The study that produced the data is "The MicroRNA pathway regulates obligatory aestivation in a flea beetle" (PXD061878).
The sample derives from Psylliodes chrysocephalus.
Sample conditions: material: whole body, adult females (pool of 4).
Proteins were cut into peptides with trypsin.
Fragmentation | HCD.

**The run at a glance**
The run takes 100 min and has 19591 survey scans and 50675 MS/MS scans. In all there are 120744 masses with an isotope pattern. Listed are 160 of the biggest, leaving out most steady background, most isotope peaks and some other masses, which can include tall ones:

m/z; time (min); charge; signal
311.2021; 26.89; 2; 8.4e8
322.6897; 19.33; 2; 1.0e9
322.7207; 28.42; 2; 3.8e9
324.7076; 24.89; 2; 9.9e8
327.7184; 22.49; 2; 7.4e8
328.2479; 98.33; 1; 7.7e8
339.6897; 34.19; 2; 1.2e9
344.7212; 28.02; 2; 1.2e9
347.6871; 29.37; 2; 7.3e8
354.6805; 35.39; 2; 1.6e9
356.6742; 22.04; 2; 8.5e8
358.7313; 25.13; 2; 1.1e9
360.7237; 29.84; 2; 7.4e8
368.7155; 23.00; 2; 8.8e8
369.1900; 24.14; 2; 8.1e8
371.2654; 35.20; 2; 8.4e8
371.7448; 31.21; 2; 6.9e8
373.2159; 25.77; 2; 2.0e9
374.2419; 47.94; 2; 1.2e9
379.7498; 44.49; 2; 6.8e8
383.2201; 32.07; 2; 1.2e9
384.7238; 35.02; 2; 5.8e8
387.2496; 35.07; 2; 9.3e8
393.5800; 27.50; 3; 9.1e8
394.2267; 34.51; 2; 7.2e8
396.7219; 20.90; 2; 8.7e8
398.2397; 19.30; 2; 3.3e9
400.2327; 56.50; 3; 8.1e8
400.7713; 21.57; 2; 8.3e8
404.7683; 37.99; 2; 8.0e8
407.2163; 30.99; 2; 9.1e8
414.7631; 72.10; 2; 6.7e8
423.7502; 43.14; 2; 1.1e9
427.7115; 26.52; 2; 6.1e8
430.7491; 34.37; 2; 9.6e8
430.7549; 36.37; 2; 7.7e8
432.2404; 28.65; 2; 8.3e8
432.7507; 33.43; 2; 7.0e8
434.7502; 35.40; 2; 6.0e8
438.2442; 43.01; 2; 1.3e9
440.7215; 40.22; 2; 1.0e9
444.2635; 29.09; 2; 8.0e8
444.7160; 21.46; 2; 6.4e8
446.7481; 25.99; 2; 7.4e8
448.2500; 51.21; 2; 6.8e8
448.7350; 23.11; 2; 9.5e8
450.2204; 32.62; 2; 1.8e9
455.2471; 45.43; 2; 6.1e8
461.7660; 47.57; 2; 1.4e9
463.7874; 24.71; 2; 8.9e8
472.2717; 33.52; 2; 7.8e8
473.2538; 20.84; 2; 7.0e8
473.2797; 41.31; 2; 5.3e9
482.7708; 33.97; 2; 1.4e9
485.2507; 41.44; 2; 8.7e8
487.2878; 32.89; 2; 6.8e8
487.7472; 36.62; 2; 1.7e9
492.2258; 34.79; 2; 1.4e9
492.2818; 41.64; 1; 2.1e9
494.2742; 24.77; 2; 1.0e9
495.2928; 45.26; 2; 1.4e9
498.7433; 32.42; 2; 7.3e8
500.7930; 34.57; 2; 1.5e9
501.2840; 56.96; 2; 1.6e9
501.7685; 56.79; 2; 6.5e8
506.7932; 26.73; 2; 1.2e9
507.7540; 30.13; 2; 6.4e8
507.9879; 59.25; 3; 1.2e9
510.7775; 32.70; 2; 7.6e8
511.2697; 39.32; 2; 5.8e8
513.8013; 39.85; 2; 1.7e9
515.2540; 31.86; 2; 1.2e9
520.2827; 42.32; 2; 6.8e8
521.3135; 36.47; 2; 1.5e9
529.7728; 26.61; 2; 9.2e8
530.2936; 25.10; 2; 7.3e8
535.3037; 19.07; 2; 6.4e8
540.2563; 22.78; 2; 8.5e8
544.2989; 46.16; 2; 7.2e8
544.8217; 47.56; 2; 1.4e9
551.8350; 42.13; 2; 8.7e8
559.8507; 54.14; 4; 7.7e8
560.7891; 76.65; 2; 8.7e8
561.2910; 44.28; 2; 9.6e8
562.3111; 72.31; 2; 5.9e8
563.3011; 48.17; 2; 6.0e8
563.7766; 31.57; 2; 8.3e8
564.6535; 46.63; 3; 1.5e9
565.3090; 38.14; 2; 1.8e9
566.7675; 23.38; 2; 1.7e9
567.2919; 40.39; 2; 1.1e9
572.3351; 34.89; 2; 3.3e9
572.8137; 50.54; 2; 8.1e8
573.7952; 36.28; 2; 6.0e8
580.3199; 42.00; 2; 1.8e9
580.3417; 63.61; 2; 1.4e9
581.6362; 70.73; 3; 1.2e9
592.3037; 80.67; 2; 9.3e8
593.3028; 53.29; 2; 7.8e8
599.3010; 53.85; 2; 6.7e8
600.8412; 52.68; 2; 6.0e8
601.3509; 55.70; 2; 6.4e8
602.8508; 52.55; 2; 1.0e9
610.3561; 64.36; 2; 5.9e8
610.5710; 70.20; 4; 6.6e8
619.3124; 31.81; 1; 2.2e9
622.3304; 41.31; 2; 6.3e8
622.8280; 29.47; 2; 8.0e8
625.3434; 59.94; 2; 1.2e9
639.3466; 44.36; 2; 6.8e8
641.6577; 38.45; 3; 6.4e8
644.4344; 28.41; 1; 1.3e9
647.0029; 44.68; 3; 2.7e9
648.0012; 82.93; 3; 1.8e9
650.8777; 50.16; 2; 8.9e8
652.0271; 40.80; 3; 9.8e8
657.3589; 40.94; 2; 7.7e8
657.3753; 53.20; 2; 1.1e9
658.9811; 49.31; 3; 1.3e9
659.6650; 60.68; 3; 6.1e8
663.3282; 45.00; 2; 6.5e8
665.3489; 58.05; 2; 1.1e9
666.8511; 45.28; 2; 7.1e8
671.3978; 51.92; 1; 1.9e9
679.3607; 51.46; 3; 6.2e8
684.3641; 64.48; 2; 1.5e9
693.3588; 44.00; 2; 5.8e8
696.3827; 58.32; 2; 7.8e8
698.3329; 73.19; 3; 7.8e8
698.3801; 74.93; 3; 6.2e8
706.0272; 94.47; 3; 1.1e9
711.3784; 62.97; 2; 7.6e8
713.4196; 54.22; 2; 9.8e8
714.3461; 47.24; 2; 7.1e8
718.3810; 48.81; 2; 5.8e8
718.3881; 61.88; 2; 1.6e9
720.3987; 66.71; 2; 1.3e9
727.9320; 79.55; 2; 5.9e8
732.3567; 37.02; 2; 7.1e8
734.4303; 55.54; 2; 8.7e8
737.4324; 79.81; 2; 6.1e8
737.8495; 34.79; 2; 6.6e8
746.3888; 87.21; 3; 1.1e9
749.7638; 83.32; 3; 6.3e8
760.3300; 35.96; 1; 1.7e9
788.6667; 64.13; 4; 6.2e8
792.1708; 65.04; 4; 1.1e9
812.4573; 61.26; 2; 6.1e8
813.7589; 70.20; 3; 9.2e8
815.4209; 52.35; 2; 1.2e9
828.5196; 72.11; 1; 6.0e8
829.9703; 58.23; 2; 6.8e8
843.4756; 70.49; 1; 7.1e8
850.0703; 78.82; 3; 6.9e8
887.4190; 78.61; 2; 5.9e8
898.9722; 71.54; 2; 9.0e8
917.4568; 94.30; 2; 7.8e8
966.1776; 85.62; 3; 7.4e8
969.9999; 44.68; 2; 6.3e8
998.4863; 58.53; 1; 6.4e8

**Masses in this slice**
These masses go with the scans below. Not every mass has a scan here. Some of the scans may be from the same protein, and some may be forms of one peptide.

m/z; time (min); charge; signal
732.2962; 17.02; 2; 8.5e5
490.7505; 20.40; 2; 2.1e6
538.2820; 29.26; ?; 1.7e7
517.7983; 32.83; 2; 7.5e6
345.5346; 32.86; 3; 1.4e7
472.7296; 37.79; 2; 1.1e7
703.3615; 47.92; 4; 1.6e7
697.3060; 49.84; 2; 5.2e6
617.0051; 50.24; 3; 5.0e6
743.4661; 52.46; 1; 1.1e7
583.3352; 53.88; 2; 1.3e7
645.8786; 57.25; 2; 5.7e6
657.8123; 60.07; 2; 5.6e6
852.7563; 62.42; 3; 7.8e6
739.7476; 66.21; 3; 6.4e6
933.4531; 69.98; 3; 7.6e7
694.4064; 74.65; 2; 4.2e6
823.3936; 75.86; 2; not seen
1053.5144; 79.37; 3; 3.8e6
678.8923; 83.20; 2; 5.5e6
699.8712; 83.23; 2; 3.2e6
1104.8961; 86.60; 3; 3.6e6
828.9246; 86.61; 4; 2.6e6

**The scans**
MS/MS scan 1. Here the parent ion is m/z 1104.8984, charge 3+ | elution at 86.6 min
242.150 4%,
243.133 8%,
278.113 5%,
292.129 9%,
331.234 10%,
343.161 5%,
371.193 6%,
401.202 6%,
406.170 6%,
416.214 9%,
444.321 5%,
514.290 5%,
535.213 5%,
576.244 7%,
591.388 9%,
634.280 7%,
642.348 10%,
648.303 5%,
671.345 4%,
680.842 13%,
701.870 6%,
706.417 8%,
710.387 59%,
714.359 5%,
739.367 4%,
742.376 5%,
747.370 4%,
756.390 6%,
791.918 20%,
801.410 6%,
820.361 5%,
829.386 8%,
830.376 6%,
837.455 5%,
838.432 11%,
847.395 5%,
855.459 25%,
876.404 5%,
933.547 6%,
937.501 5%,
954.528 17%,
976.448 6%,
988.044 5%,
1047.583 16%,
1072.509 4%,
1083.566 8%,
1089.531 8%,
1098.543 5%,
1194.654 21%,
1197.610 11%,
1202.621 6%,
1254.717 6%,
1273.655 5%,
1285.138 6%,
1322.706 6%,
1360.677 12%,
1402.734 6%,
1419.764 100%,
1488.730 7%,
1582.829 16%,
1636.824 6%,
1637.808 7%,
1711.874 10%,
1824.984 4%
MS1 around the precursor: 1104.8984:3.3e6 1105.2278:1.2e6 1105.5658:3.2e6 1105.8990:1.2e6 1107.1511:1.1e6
Proposed sequence: LASELQNVVENYQIEYPQFNNLDFLLAK [very strong, 99%]
Annotated peaks: 242.150: int LQ, 243.133: int EL, 278.113: int NY, 292.129: int YQ, 331.234: y3, 343.161: int VEN, 371.193: int ELQ, 401.202: b4, 406.170: int NYQ, 444.321: y4, 514.290: b5, 535.213: int ENYQ, 591.388: y5, 642.348: b6, 701.870: y12-NH3++, 706.417: y6, 710.387: y12++, 714.359: int PQFNNL, 739.367: b7-NH3, 756.390: b7, 791.918: y13++, 837.455: b8-H2O, 838.432: b8-NH3, 855.459: b8, 933.547: y8, 937.501: b9-NH3, 954.528: b9, 1047.583: y9, 1083.566: b10, 1194.654: y10, 1197.610: b11, 1322.706: y11, 1360.677: b12, 1402.734: y12-NH3, 1419.764: y12, 1488.730: b13, 1582.829: y13, 1711.874: y14

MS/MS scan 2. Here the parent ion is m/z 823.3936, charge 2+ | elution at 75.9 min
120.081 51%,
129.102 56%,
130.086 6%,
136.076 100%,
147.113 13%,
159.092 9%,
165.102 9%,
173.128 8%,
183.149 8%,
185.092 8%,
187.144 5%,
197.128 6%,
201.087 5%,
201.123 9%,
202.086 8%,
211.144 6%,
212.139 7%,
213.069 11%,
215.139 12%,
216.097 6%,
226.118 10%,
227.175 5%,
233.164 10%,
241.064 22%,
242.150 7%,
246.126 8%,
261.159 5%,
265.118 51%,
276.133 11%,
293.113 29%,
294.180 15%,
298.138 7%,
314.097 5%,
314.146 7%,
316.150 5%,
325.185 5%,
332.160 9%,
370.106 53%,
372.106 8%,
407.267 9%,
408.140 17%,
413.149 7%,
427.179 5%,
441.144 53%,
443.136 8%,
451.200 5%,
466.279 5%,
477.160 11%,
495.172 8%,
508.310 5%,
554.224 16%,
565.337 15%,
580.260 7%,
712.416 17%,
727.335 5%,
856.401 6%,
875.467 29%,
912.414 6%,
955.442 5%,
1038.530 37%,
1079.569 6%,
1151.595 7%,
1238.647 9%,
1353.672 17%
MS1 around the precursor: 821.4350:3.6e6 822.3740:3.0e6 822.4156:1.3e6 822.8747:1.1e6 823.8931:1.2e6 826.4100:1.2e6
Proposed sequence: YEDSLYYFGTIFK [very strong, 99%]
Annotated peaks: 120.081: imm. F, 129.102: y1-H2O, 130.086: y1-NH3, 136.076: imm. Y, 147.113: y1, 173.128: int SL-CO, 187.144: int TI-CO, 197.128: int TI-H2O, 201.123: int SL, 215.139: int TI, 233.164: int IF-CO, 261.159: int IF, 265.118: a2, 293.113: b2, 294.180: y2, 298.138: int DSL-H2O, 316.150: int DSL, 407.267: y3, 408.140: b3, 477.160: b4-H2O, 495.172: b4, 508.310: y4, 565.337: y5, 875.467: y7, 1038.530: y8, 1238.647: y10, 1353.672: y11

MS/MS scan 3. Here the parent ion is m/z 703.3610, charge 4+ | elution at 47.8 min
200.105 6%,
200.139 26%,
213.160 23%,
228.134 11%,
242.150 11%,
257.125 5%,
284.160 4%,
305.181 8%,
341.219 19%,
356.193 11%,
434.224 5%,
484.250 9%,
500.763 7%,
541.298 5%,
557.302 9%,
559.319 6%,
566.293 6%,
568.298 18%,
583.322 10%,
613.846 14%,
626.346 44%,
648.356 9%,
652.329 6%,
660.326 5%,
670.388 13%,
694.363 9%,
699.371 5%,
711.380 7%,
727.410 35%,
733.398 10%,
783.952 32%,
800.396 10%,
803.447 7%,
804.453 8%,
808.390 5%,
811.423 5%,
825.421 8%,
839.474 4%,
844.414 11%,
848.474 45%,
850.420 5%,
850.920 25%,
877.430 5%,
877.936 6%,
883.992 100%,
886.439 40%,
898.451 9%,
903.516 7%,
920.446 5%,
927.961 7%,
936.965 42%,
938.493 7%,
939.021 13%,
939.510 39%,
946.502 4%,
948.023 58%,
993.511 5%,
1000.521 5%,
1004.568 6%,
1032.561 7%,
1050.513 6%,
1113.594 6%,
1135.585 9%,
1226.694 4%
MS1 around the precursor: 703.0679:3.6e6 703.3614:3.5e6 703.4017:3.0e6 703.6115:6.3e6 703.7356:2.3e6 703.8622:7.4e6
Proposed sequence: NIQQVGANLTATSDRETISYTLEGTK [moderate, 75%]
Annotated peaks: 200.139: a2, 228.134: b2, 305.181: y3, 356.193: b3, 434.224: y4, 484.250: b4, 566.293: b5-NH3, 583.322: b5, 648.356: y6, 699.371: y12++, 711.380: b7, 800.396: y14++, 808.390: b8-NH3, 811.423: y7, 825.421: b8, 850.920: y15++, 877.430: y16-H2O++, 877.936: y16-NH3++, 886.439: y16++, 898.451: y8, 927.961: y17-H2O++, 936.965: y17++, 938.493: b9, 993.511: y18++, 1050.513: y19++

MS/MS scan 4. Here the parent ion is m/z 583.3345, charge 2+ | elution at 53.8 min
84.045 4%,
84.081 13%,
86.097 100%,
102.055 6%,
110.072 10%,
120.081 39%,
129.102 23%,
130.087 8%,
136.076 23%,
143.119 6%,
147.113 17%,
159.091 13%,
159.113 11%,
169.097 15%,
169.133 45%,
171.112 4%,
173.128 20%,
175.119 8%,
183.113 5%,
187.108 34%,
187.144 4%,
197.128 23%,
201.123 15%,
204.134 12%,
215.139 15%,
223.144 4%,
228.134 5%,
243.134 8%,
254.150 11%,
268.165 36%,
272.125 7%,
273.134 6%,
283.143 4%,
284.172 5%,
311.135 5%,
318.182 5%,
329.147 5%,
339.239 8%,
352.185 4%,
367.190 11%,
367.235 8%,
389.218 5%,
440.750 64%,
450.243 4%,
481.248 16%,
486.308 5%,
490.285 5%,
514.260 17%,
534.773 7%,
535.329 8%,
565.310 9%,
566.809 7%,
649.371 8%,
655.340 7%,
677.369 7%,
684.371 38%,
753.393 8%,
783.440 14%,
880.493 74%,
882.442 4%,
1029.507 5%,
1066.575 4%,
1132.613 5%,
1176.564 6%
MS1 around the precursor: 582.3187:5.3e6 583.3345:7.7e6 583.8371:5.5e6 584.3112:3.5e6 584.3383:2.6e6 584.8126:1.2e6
Proposed sequence: VSVPVGIFYGK [very strong, 99%]
Annotated peaks: 84.081: imm. K-NH3, 86.097: imm. L/I, 120.081: imm. F, 129.102: y1-H2O, 130.087: y1-NH3, 136.076: imm. Y, 143.119: int GI-CO, 147.113: y1, 159.113: a2, 169.097: b2-H2O, 169.133: int VP-CO, 171.112: int GI, 187.108: b2, 197.128: int VP, 204.134: y2, 254.150: int PVG, 268.165: b3-H2O, 318.182: int GIF, 367.235: int PVGI, 440.750: y8++, 490.285: y9++, 677.369: int PVGIFY, 684.371: y6, 783.440: y7, 880.493: y8

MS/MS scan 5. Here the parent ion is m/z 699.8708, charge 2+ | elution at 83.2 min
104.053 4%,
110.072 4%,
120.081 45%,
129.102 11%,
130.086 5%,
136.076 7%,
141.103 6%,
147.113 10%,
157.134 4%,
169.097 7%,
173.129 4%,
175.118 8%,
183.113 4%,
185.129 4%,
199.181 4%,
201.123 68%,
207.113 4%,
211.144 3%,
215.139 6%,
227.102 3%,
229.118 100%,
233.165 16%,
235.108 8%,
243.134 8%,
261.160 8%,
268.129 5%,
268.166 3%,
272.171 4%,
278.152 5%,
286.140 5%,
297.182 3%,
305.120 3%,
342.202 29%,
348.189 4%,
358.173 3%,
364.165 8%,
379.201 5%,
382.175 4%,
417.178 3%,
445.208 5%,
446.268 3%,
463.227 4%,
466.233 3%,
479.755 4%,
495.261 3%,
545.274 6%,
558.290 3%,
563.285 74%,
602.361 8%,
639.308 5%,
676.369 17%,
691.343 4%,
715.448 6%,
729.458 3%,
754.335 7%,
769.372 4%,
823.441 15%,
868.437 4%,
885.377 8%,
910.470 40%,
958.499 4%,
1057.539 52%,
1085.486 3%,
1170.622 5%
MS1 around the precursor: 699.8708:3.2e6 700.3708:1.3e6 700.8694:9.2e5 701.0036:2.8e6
Proposed sequence: DLIFSFLPSTMK [very strong, 99%]
Annotated peaks: 104.053: imm. M, 120.081: imm. F, 129.102: y1-H2O, 130.086: y1-NH3, 147.113: y1, 201.123: a2, 207.113: int FS-CO, 211.144: int LP, 229.118: b2, 233.165: int IF-CO, 235.108: int FS, 261.160: int IF, 268.129: int PST-H2O, 278.152: y2, 286.140: int PST, 342.202: b3, 348.189: int IFS, 364.165: int FSF-H2O, 379.201: y3, 382.175: int FSF, 417.178: int PSTM, 466.233: y4, 495.261: int IFSF, 545.274: y5-H2O, 558.290: b5-H2O, 563.285: y5, 676.369: y6, 823.441: y7, 910.470: y8, 1057.539: y9, 1170.622: y10

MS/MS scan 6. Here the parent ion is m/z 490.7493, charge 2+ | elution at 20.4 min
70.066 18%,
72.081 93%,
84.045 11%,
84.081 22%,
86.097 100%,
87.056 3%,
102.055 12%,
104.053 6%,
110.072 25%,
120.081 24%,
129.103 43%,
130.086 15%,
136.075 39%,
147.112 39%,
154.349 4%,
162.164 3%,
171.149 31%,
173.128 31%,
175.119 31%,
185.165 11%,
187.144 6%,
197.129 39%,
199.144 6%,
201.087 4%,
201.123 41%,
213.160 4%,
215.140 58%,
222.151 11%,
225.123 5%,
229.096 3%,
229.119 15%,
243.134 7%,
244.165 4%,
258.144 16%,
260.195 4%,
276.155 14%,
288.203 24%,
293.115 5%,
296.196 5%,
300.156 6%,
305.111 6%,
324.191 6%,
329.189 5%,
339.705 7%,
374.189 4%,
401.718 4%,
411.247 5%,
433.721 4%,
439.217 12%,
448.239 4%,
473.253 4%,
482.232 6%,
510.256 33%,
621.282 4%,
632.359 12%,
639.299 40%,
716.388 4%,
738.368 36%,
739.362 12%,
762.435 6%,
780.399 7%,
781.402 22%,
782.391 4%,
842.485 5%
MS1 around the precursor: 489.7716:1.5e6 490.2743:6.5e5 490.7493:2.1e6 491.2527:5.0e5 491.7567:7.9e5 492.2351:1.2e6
Proposed sequence: EIVEAYEK [very strong, 98%]
Annotated peaks: 72.081: imm. V, 84.045: imm. E-H2O, 84.081: imm. K-NH3, 86.097: imm. L/I, 102.055: a1, 129.103: y1-H2O, 130.086: y1-NH3, 136.075: imm. Y, 147.112: y1, 185.165: int IV-CO, 201.087: int EA, 201.123: int VE-CO, 213.160: int IV, 215.140: a2, 225.123: b2-H2O, 229.119: int VE, 243.134: b2, 258.144: y2-H2O, 276.155: y2, 293.115: int YE, 300.156: int VEA, 324.191: b3-H2O, 439.217: y3, 482.232: precursor-NH3++, 510.256: y4, 621.282: y5-H2O, 639.299: y5, 738.368: y6

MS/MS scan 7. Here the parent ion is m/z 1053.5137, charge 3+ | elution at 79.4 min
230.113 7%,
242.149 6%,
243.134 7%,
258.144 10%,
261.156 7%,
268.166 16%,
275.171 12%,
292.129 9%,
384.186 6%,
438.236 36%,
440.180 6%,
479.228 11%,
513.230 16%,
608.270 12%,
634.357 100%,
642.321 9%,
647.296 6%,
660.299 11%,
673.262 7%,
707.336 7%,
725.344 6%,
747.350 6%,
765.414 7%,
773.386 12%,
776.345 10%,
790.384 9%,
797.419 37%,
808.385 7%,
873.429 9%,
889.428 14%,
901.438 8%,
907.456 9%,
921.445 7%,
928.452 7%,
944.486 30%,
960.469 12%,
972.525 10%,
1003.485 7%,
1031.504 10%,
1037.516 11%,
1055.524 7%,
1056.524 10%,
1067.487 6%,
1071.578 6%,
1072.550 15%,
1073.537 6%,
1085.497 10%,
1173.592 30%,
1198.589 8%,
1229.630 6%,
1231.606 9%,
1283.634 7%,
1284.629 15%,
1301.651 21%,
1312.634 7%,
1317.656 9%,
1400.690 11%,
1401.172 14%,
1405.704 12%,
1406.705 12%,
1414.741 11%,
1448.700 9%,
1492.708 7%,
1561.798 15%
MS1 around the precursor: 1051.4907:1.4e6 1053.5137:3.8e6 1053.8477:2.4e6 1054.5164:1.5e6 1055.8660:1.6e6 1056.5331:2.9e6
Proposed sequence: VSVFYESLC(cam)PASQEFIQTQFYPVYQK [strong, 90%]
Annotated peaks: 230.113: int QT, 242.149: int IQ, 258.144: y2-NH3, 268.166: b3-H2O, 275.171: y2, 292.129: int YQ, 384.186: int PASQ, 438.236: y3, 440.180: int FYE, 513.230: int PASQE, 634.357: y5, 642.321: y10-H2O++, 660.299: int PASQEF, 707.336: b6-H2O, 725.344: b6, 797.419: y6, 901.438: y14-NH3++, 907.456: b8-H2O, 944.486: y7, 1037.516: y17++, 1055.524: y8-NH3, 1067.487: b9-H2O, 1072.550: y8, 1085.497: b9, 1173.592: y9, 1283.634: y10-H2O, 1284.629: y10-NH3, 1301.651: y10, 1414.741: y11, 1561.798: y12

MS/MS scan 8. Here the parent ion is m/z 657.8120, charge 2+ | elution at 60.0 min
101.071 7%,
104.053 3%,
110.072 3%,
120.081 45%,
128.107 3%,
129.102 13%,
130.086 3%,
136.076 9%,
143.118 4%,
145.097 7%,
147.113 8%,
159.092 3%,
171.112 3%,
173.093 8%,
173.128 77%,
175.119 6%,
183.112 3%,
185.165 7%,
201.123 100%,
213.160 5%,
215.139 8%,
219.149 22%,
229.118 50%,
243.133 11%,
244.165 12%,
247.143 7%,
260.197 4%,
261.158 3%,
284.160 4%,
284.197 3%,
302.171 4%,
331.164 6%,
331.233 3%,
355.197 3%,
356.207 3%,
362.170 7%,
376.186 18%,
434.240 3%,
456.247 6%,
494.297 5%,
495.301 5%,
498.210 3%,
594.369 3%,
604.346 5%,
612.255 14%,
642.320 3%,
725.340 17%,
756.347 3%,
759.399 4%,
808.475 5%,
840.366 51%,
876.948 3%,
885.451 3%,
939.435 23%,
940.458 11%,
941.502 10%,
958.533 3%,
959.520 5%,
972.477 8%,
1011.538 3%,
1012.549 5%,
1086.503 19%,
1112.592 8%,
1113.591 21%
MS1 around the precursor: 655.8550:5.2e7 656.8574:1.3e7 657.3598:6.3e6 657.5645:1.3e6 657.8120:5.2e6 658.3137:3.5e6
Proposed sequence: DIFVDINC(cam)YR [very strong, 99%]
Annotated peaks: 120.081: imm. F, 136.076: imm. Y, 175.119: y1, 201.123: a2, 219.149: int FV-CO, 229.118: b2, 247.143: int FV, 261.158: int IF, 362.170: int FVD, 376.186: b3, 498.210: y3, 612.255: y4, 725.340: y5, 840.366: y6, 939.435: y7, 1086.503: y8

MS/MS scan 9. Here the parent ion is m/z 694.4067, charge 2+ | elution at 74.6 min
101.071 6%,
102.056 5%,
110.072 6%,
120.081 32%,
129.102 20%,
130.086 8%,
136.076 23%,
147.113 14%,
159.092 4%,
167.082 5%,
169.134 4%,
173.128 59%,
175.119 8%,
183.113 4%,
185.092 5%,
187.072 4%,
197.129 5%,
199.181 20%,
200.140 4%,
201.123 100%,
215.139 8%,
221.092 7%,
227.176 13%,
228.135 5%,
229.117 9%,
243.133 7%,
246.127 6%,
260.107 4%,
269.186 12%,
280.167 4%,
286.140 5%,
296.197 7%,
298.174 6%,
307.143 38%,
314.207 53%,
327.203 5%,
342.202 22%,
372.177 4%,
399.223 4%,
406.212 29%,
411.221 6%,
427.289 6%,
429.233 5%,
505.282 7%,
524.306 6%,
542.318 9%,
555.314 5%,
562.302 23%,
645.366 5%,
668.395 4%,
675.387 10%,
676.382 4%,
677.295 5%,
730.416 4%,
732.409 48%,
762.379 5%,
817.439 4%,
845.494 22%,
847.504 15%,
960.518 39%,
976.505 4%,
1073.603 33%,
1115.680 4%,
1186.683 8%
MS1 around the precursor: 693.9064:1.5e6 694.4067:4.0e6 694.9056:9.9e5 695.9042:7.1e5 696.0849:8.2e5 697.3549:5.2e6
Proposed sequence: SLILDIGLGVVC(cam)K picked at isotope +1 [very strong, 99%]
Annotated peaks: 129.102: y1-H2O, 130.086: y1-NH3, 147.113: y1, 173.128: a2, 183.113: b2-H2O, 199.181: int LI-CO, 201.123: b2, 227.176: int LI, 228.135: int GLG, 229.117: int LD, 260.107: int VC(cam), 286.140: int DIG, 296.197: b3-H2O, 307.143: y2, 314.207: b3, 327.203: int GLGV, 342.202: int ILD, 399.223: int LDIG, 406.212: y3, 427.289: b4, 505.282: y4, 524.306: b5-H2O, 542.318: b5, 562.302: y5, 675.387: y6, 732.409: y7, 845.494: y8, 960.518: y9, 1073.603: y10, 1186.683: y11

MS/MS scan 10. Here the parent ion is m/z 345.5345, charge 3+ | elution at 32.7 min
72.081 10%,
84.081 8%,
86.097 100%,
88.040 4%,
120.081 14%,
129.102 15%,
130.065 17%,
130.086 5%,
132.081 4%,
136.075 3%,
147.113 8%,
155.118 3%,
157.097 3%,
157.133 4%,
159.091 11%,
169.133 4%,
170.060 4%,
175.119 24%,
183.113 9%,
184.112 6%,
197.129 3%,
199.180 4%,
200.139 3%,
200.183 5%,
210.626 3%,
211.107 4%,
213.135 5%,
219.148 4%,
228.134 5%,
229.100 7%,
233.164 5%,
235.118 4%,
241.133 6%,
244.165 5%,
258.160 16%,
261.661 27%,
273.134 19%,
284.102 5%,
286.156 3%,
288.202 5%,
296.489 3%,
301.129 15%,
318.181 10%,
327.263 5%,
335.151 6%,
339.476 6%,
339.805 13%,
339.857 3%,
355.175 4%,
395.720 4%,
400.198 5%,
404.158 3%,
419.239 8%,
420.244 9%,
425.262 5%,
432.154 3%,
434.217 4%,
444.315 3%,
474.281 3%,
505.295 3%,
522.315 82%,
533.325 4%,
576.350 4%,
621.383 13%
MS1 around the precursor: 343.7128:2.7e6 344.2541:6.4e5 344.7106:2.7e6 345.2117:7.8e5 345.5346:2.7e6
Proposed sequence: LNWVPHIR [very strong, 99%]
Annotated peaks: 72.081: imm. V, 86.097: imm. L/I, 159.091: imm. W, 169.133: int VP-CO, 175.119: y1, 197.129: int VP, 200.139: a2, 211.107: b2-NH3, 213.135: y3++, 228.134: b2, 235.118: int PH, 258.160: int WV-CO, 261.661: y4++, 273.134: int NW-CO, 286.156: int WV, 288.202: y2, 301.129: int NW, 339.857: precursor-NH3+++, 395.720: y6-NH3++, 400.198: int NWV, 425.262: y3, 522.315: y4, 621.383: y5

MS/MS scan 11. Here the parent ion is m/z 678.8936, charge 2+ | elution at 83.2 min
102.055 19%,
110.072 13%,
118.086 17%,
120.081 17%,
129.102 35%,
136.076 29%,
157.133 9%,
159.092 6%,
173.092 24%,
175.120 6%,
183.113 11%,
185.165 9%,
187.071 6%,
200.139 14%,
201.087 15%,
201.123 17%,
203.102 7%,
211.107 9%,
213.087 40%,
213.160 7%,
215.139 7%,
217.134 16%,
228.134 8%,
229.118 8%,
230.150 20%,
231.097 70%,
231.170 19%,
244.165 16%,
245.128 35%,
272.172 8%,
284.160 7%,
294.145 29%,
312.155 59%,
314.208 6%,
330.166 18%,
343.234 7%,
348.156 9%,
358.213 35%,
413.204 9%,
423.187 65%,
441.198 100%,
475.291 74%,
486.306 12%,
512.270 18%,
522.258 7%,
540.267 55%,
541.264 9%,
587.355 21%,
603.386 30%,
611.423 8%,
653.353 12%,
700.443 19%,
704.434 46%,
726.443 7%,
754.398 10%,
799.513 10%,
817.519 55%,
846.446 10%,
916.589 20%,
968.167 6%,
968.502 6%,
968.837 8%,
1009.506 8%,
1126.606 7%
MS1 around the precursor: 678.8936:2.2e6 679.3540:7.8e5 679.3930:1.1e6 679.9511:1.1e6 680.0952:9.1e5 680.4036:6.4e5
Proposed sequence: (pyro)-QVTEVITKPFLV [very strong, 99%]
Annotated peaks: 102.055: imm. E, 118.086: y1, 120.081: imm. F, 183.113: a2, 201.123: int VT, 203.102: int TE-CO, 211.107: b2, 213.087: int TE-H2O, 213.160: y2-H2O, 215.139: int IT, 217.134: int PF-CO, 229.118: int EV, 230.150: int TK, 231.097: int TE, 231.170: y2, 245.128: int PF, 284.160: a3, 294.145: b3-H2O, 312.155: b3, 314.208: int VIT, 330.166: int VTE, 343.234: int ITK, 358.213: int PFL, 413.204: a4, 423.187: b4-H2O, 441.198: b4, 475.291: y4, 486.306: int KPFL, 512.270: a5, 522.258: b5-H2O, 540.267: b5, 603.386: y5, 653.353: b6, 704.434: y6, 754.398: b7, 799.513: y7-H2O, 817.519: y7, 916.589: y8, 1126.606: b10

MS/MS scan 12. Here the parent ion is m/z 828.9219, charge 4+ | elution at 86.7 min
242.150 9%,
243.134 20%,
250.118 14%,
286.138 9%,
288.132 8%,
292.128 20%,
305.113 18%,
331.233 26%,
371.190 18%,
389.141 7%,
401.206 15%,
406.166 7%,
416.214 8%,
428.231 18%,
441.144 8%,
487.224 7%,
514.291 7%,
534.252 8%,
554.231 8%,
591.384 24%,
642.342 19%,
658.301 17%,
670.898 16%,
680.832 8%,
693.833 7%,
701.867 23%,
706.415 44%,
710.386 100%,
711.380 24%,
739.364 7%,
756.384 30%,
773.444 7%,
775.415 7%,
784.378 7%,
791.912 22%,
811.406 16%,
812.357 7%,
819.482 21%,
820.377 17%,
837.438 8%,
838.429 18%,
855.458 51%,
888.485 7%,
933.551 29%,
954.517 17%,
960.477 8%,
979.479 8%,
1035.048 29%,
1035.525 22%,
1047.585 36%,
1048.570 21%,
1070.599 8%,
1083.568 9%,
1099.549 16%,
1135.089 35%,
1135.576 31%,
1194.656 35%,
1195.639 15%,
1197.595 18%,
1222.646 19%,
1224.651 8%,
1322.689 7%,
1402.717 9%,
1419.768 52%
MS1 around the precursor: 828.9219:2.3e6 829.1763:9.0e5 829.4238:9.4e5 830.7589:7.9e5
The same neutral mass as scan 1, in a different charge state and at about the same time. Recurring here: that scan's y6, y8, y9, y10, y11, y12, y12++ and y13++.
Proposed sequence: LASELQNVVENYQIEYPQFNNLDFLLAK [very strong, 99%]
Annotated peaks: 242.150: int LQ, 243.134: int EL, 292.128: int YQ, 331.233: y3, 371.190: int ELQ, 401.206: b4, 514.291: b5, 534.252: int YQIE, 591.384: y5, 642.342: b6, 701.867: y12-NH3++, 706.415: y6, 710.386: y12++, 739.364: b7-NH3, 756.384: b7, 791.912: y13++, 819.482: y7, 837.438: b8-H2O, 838.429: b8-NH3, 855.458: b8, 933.551: y8, 954.517: b9, 1047.585: y9, 1083.568: b10, 1194.656: y10, 1197.595: b11, 1322.689: y11, 1402.717: y12-NH3, 1419.768: y12

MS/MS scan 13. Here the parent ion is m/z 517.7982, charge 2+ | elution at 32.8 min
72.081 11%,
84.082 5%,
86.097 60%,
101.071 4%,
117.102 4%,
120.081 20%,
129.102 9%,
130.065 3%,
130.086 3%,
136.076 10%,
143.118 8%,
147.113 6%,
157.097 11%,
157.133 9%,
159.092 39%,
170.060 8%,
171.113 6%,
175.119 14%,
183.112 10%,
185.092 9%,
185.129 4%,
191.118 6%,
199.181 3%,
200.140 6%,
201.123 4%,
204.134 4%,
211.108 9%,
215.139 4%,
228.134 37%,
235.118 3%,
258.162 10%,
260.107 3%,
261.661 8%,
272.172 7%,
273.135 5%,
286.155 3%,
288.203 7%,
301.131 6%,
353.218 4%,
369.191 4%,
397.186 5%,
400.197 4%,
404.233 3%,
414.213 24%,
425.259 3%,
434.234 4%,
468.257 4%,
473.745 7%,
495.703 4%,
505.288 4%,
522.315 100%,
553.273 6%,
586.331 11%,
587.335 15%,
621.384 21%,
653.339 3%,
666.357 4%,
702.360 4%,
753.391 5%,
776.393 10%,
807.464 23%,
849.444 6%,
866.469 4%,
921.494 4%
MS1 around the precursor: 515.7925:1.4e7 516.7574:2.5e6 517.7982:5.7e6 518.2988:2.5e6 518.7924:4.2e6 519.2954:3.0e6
Same neutral mass as scan 10, in a different charge state and at about the same time. Shared peaks include scan 10's b2, y1, y2, y3, y4, y4++ and y5.
Proposed sequence: LNWVPHIR [very strong, 99%]
Annotated peaks: 72.081: imm. V, 86.097: imm. L/I, 159.092: imm. W, 175.119: y1, 200.140: a2, 211.108: b2-NH3, 228.134: b2, 235.118: int PH, 258.162: int WV-CO, 261.661: y4++, 273.135: int NW-CO, 286.155: int WV, 288.203: y2, 301.131: int NW, 397.186: b3-NH3, 400.197: int NWV, 404.233: y6++, 414.213: b3, 425.259: y3, 505.288: y4-NH3, 522.315: y4, 621.384: y5, 807.464: y6

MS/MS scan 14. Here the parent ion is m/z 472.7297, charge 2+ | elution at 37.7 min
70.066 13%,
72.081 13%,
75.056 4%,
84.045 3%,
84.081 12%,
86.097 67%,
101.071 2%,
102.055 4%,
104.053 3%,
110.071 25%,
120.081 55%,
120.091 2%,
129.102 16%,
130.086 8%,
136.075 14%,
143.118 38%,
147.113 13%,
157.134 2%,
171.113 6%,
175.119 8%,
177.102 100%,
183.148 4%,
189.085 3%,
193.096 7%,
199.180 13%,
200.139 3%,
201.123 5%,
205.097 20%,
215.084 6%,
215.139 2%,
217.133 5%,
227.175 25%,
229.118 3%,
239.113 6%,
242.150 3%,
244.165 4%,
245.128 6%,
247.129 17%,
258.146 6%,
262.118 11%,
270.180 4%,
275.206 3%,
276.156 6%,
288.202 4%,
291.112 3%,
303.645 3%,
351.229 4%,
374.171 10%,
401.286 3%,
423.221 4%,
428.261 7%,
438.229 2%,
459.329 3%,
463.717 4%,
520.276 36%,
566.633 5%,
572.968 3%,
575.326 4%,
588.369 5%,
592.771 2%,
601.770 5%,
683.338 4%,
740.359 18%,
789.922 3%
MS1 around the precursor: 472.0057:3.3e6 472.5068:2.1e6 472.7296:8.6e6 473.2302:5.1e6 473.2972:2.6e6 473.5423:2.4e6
Proposed sequence: GFGYPFEK [very strong, 99%]
Annotated peaks: 70.066: imm. P, 84.045: imm. E-H2O, 84.081: imm. K-NH3, 102.055: imm. E, 120.081: imm. F, 129.102: y1-H2O, 130.086: y1-NH3, 136.075: imm. Y, 147.113: y1, 177.102: a2, 205.097: b2, 217.133: int PF-CO, 245.128: int PF, 258.146: y2-H2O, 262.118: b3, 276.156: y2, 374.171: int PFE, 423.221: y3, 520.276: y4, 683.338: y5, 740.359: y6

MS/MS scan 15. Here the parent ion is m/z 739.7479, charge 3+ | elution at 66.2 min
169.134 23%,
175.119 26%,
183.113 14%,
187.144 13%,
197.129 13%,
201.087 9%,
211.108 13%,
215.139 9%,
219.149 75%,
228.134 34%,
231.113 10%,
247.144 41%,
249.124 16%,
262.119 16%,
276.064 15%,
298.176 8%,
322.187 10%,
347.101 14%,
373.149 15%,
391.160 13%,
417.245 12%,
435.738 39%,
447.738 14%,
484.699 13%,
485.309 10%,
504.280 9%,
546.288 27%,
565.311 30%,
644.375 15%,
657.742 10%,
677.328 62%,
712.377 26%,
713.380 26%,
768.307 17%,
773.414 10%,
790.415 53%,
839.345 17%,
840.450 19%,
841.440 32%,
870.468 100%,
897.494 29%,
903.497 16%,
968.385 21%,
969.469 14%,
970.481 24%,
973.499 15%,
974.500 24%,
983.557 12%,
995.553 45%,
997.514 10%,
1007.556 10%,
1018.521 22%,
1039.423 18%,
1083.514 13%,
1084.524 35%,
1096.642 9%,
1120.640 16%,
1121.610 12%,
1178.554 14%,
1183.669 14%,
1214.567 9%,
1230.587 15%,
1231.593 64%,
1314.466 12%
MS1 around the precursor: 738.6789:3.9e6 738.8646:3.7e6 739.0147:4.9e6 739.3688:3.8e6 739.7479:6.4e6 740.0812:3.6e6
Proposed sequence: INPVTLATSHSLIPELEINR [very strong, 99%]
Annotated peaks: 175.119: y1, 211.108: b2-NH3, 228.134: b2, 298.176: int PVT, 435.738: y7++, 644.375: y5, 773.414: y6, 870.468: y7, 897.494: b9, 983.557: y8, 995.553: y18++, 1096.642: y9, 1121.610: b11, 1183.669: y10

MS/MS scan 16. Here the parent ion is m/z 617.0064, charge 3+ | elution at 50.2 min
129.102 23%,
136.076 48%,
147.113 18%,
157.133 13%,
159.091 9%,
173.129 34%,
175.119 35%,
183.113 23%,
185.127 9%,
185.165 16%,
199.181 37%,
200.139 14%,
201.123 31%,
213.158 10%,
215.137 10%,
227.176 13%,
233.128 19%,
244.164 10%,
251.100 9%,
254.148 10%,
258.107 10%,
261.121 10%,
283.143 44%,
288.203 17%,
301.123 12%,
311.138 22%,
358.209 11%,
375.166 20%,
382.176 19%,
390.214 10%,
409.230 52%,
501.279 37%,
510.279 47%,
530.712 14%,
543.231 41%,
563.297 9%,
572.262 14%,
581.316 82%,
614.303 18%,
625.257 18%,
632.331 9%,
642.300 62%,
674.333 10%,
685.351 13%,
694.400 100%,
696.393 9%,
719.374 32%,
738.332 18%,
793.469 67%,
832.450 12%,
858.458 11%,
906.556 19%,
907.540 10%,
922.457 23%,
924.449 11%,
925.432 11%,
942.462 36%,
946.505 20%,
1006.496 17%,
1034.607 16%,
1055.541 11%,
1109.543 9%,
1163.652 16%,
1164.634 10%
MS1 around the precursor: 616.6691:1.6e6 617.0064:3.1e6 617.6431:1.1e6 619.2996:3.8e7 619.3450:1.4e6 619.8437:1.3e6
Proposed sequence: LSAGENIEQIVLATPHR picked at isotope +1 [very strong, 99%]
Annotated peaks: 157.133: int LA-CO, 173.129: a2, 175.119: y1, 183.113: b2-H2O, 185.127: int LA, 185.165: int IV-CO, 201.123: b2, 213.158: int IV, 244.164: a3, 254.148: b3-H2O, 258.107: int EQ, 409.230: y3, 510.279: y4, 572.262: b6, 581.316: y5, 685.351: b7, 694.400: y6, 793.469: y7, 906.556: y8, 924.449: b9-H2O, 925.432: b9-NH3, 942.462: b9, 1034.607: y9, 1055.541: b10, 1163.652: y10

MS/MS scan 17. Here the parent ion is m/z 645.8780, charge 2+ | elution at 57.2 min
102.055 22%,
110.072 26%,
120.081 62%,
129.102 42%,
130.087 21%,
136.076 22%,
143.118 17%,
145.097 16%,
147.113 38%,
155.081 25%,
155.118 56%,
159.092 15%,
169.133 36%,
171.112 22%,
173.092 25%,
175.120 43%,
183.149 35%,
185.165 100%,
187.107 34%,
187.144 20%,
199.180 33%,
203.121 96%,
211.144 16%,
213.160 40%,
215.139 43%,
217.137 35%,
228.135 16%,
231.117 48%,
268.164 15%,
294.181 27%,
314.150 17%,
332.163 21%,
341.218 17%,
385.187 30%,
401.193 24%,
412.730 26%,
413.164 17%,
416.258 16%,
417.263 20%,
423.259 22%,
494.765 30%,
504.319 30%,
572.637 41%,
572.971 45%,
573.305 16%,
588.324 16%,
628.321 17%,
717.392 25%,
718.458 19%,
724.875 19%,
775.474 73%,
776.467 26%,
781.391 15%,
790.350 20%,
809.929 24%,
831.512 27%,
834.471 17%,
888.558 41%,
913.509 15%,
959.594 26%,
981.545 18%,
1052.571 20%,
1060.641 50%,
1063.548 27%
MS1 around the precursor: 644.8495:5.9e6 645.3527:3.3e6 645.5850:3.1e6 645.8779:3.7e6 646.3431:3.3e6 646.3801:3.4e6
Proposed sequence: VMTALGPVVYLK [very strong, 99%]
Annotated peaks: 129.102: y1-H2O, 130.087: y1-NH3, 136.076: imm. Y, 147.113: y1, 203.121: a2, 231.117: b2, 268.164: int LGP, 314.150: b3-H2O, 332.163: b3, 385.187: b4-H2O, 423.259: y3, 504.319: y4-H2O, 573.305: b6, 718.458: y6, 775.474: y7, 888.558: y8, 959.594: y9, 1060.641: y10

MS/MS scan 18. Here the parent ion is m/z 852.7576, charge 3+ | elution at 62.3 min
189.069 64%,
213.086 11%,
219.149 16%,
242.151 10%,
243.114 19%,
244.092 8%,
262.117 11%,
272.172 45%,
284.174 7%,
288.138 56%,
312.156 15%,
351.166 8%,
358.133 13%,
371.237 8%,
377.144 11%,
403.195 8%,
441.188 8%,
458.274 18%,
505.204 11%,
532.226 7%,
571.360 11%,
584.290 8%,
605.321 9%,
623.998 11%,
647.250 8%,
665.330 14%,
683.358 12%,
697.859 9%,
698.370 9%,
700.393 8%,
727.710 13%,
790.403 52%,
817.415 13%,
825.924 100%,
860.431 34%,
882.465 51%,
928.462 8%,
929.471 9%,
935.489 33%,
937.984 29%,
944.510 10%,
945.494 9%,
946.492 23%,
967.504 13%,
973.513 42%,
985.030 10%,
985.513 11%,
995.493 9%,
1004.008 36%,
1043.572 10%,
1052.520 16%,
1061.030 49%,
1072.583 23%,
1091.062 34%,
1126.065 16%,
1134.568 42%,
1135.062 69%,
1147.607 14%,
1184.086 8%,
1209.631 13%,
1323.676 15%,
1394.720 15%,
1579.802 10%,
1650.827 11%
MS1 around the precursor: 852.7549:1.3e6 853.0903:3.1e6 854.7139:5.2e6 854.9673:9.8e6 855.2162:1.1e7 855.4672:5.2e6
Proposed sequence: GMVFNDQIAGQANHVIC(cam)EISVPR picked at isotope +1 [very strong, 99%]
Annotated peaks: 189.069: b2, 242.151: int QI, 244.092: int DQ, 262.117: int FN, 272.172: y2, 288.138: b3, 358.133: int NDQ, 371.237: y3, 377.144: int FND, 458.274: y4, 505.204: int FNDQ, 532.226: b5-NH3, 571.360: y5, 605.321: y10++, 647.250: b6-NH3, 697.859: y12++, 700.393: y6, 790.403: y14++, 817.415: y15-NH3++, 825.924: y15++, 860.431: y7, 882.465: y16++, 937.984: y17-NH3++, 946.492: y17++, 973.513: y8, 995.493: y18-NH3++, 1004.008: y18++, 1052.520: y19-NH3++, 1061.030: y19++, 1072.583: y9, 1134.568: y20++, 1135.062: y20++ isotope, 1184.086: y21++, 1209.631: y10, 1323.676: y11, 1394.720: y12, 1579.802: y14, 1650.827: y15

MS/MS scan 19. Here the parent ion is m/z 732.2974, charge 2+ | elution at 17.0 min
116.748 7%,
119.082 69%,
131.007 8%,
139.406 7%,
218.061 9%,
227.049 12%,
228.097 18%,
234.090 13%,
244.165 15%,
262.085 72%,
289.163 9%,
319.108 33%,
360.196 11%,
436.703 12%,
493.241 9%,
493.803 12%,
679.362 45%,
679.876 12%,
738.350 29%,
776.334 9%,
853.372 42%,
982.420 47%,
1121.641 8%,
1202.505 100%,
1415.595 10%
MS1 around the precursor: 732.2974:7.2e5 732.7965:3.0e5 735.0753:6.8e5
Proposed sequence: TC(cam)GYEDSQYANR [very strong, 99%]
Annotated peaks: 234.090: a2, 262.085: b2, 289.163: y2, 319.108: b3, 360.196: y3, 738.350: y6, 853.372: y7, 982.420: y8, 1202.505: y10

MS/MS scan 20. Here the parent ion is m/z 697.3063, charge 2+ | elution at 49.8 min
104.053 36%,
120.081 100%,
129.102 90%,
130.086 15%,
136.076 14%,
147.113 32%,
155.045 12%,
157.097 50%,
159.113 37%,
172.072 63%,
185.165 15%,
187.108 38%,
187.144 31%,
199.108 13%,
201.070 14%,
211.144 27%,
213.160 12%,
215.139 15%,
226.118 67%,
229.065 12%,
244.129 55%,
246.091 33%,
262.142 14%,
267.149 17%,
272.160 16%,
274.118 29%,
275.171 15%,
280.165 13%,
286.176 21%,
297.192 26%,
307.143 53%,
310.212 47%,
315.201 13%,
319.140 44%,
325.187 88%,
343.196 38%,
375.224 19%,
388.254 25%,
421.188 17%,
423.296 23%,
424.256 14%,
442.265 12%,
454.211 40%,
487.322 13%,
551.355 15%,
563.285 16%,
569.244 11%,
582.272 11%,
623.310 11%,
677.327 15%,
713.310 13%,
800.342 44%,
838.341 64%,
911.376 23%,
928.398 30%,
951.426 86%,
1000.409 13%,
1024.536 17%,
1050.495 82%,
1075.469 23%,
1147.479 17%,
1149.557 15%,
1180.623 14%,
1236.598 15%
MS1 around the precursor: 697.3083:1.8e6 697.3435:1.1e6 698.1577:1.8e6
Proposed sequence: GNFFQSMQFC(cam)K [very strong, 99%]
Annotated peaks: 104.053: imm. M, 120.081: imm. F, 129.102: y1-H2O, 130.086: y1-NH3, 147.113: y1, 155.045: b2-NH3, 172.072: b2, 307.143: y2, 319.140: b3, 454.211: y3, 582.272: y4, 713.310: y5, 800.342: y6, 911.376: y7-NH3, 928.398: y7, 1075.469: y8

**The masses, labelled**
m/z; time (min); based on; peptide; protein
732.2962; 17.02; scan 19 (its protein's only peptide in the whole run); TC(cam)GYEDSQYANR; Protein sleepless (A0A9P0GGL2) (rests on one peptide)
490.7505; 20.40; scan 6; EIVEAYEK; Transketolase-like pyrimidine-binding domain-containing protein (A0A9P0GGA5)
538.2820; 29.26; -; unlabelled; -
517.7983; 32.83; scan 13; LNWVPHIR; Gamma-interferon-inducible lysosomal thiol reductase (A0A9P0GB27)
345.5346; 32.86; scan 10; LNWVPHIR; Gamma-interferon-inducible lysosomal thiol reductase (A0A9P0GB27)
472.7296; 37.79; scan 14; GFGYPFEK; Partial AB-hydrolase lipase domain-containing protein (A0A9P0CMV8)
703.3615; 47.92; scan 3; NIQQVGANLTATSDRETISYTLEGTK (uncertain); -
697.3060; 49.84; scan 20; GNFFQSMQFC(cam)K; C-type lectin domain-containing protein (A0A9P0CH34)
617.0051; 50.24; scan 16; LSAGENIEQIVLATPHR picked at isotope +1; Transketolase-like pyrimidine-binding domain-containing protein (A0A9P0GGA5)
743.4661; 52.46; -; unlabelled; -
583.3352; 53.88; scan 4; VSVPVGIFYGK; Partial AB-hydrolase lipase domain-containing protein (A0A9P0CMV8)
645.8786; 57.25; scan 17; VMTALGPVVYLK; Partial AB-hydrolase lipase domain-containing protein (A0A9P0CMV8)
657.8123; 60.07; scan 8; DIFVDINC(cam)YR; Transketolase-like pyrimidine-binding domain-containing protein (A0A9P0GGA5)
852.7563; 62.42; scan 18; GMVFNDQIAGQANHVIC(cam)EISVPR picked at isotope +1; C-type lectin domain-containing protein (A0A9P0CH34)
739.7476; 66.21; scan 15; INPVTLATSHSLIPELEINR; Transketolase-like pyrimidine-binding domain-containing protein (A0A9P0GGA5)
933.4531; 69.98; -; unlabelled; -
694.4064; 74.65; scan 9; SLILDIGLGVVC(cam)K picked at isotope +1; Partial AB-hydrolase lipase domain-containing protein (A0A9P0CMV8)
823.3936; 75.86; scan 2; YEDSLYYFGTIFK; C-type lectin domain-containing protein (A0A9P0CH34)
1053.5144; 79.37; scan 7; VSVFYESLC(cam)PASQEFIQTQFYPVYQK; Gamma-interferon-inducible lysosomal thiol reductase (A0A9P0GB27)
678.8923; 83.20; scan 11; (pyro)-QVTEVITKPFLV; Transketolase-like pyrimidine-binding domain-containing protein (A0A9P0GGA5)
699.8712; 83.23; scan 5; DLIFSFLPSTMK; C-type lectin domain-containing protein (A0A9P0CH34)
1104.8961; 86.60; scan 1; LASELQNVVENYQIEYPQFNNLDFLLAK; Partial AB-hydrolase lipase domain-containing protein (A0A9P0CMV8)
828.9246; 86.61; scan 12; LASELQNVVENYQIEYPQFNNLDFLLAK; Partial AB-hydrolase lipase domain-containing protein (A0A9P0CMV8)

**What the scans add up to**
- Scans 1, 4, 9, 12, 14 and 17: 5 peptides of Partial AB-hydrolase lipase domain-containing protein (PSYICH_LOCUS6016, A0A9P0CMV8). These scans cover residues 48-55, 201-212, 246-258, 341-351 and 364-391 of its 476 residues.
- Scans 2, 5, 18 and 20: 4 peptides of C-type lectin domain-containing protein (PSYICH_LOCUS4337, A0A9P0CH34). These scans cover residues 35-46, 50-73 and 157-179 of its 183 residues.
- Scans 6, 8, 11, 15 and 16: 5 peptides of Transketolase-like pyrimidine-binding domain-containing protein (PSYICH_LOCUS10474, A0A9P0GGA5). These scans cover residues 76-95, 212-228, 422-431, 479-486 and 907-918 of its 918 residues.
- Scans 7, 10 and 13: 2 peptides of Gamma-interferon-inducible lysosomal thiol reductase (PSYICH_LOCUS9302, A0A9P0GB27). These scans cover residues 22-47 and 160-167 of its 215 residues.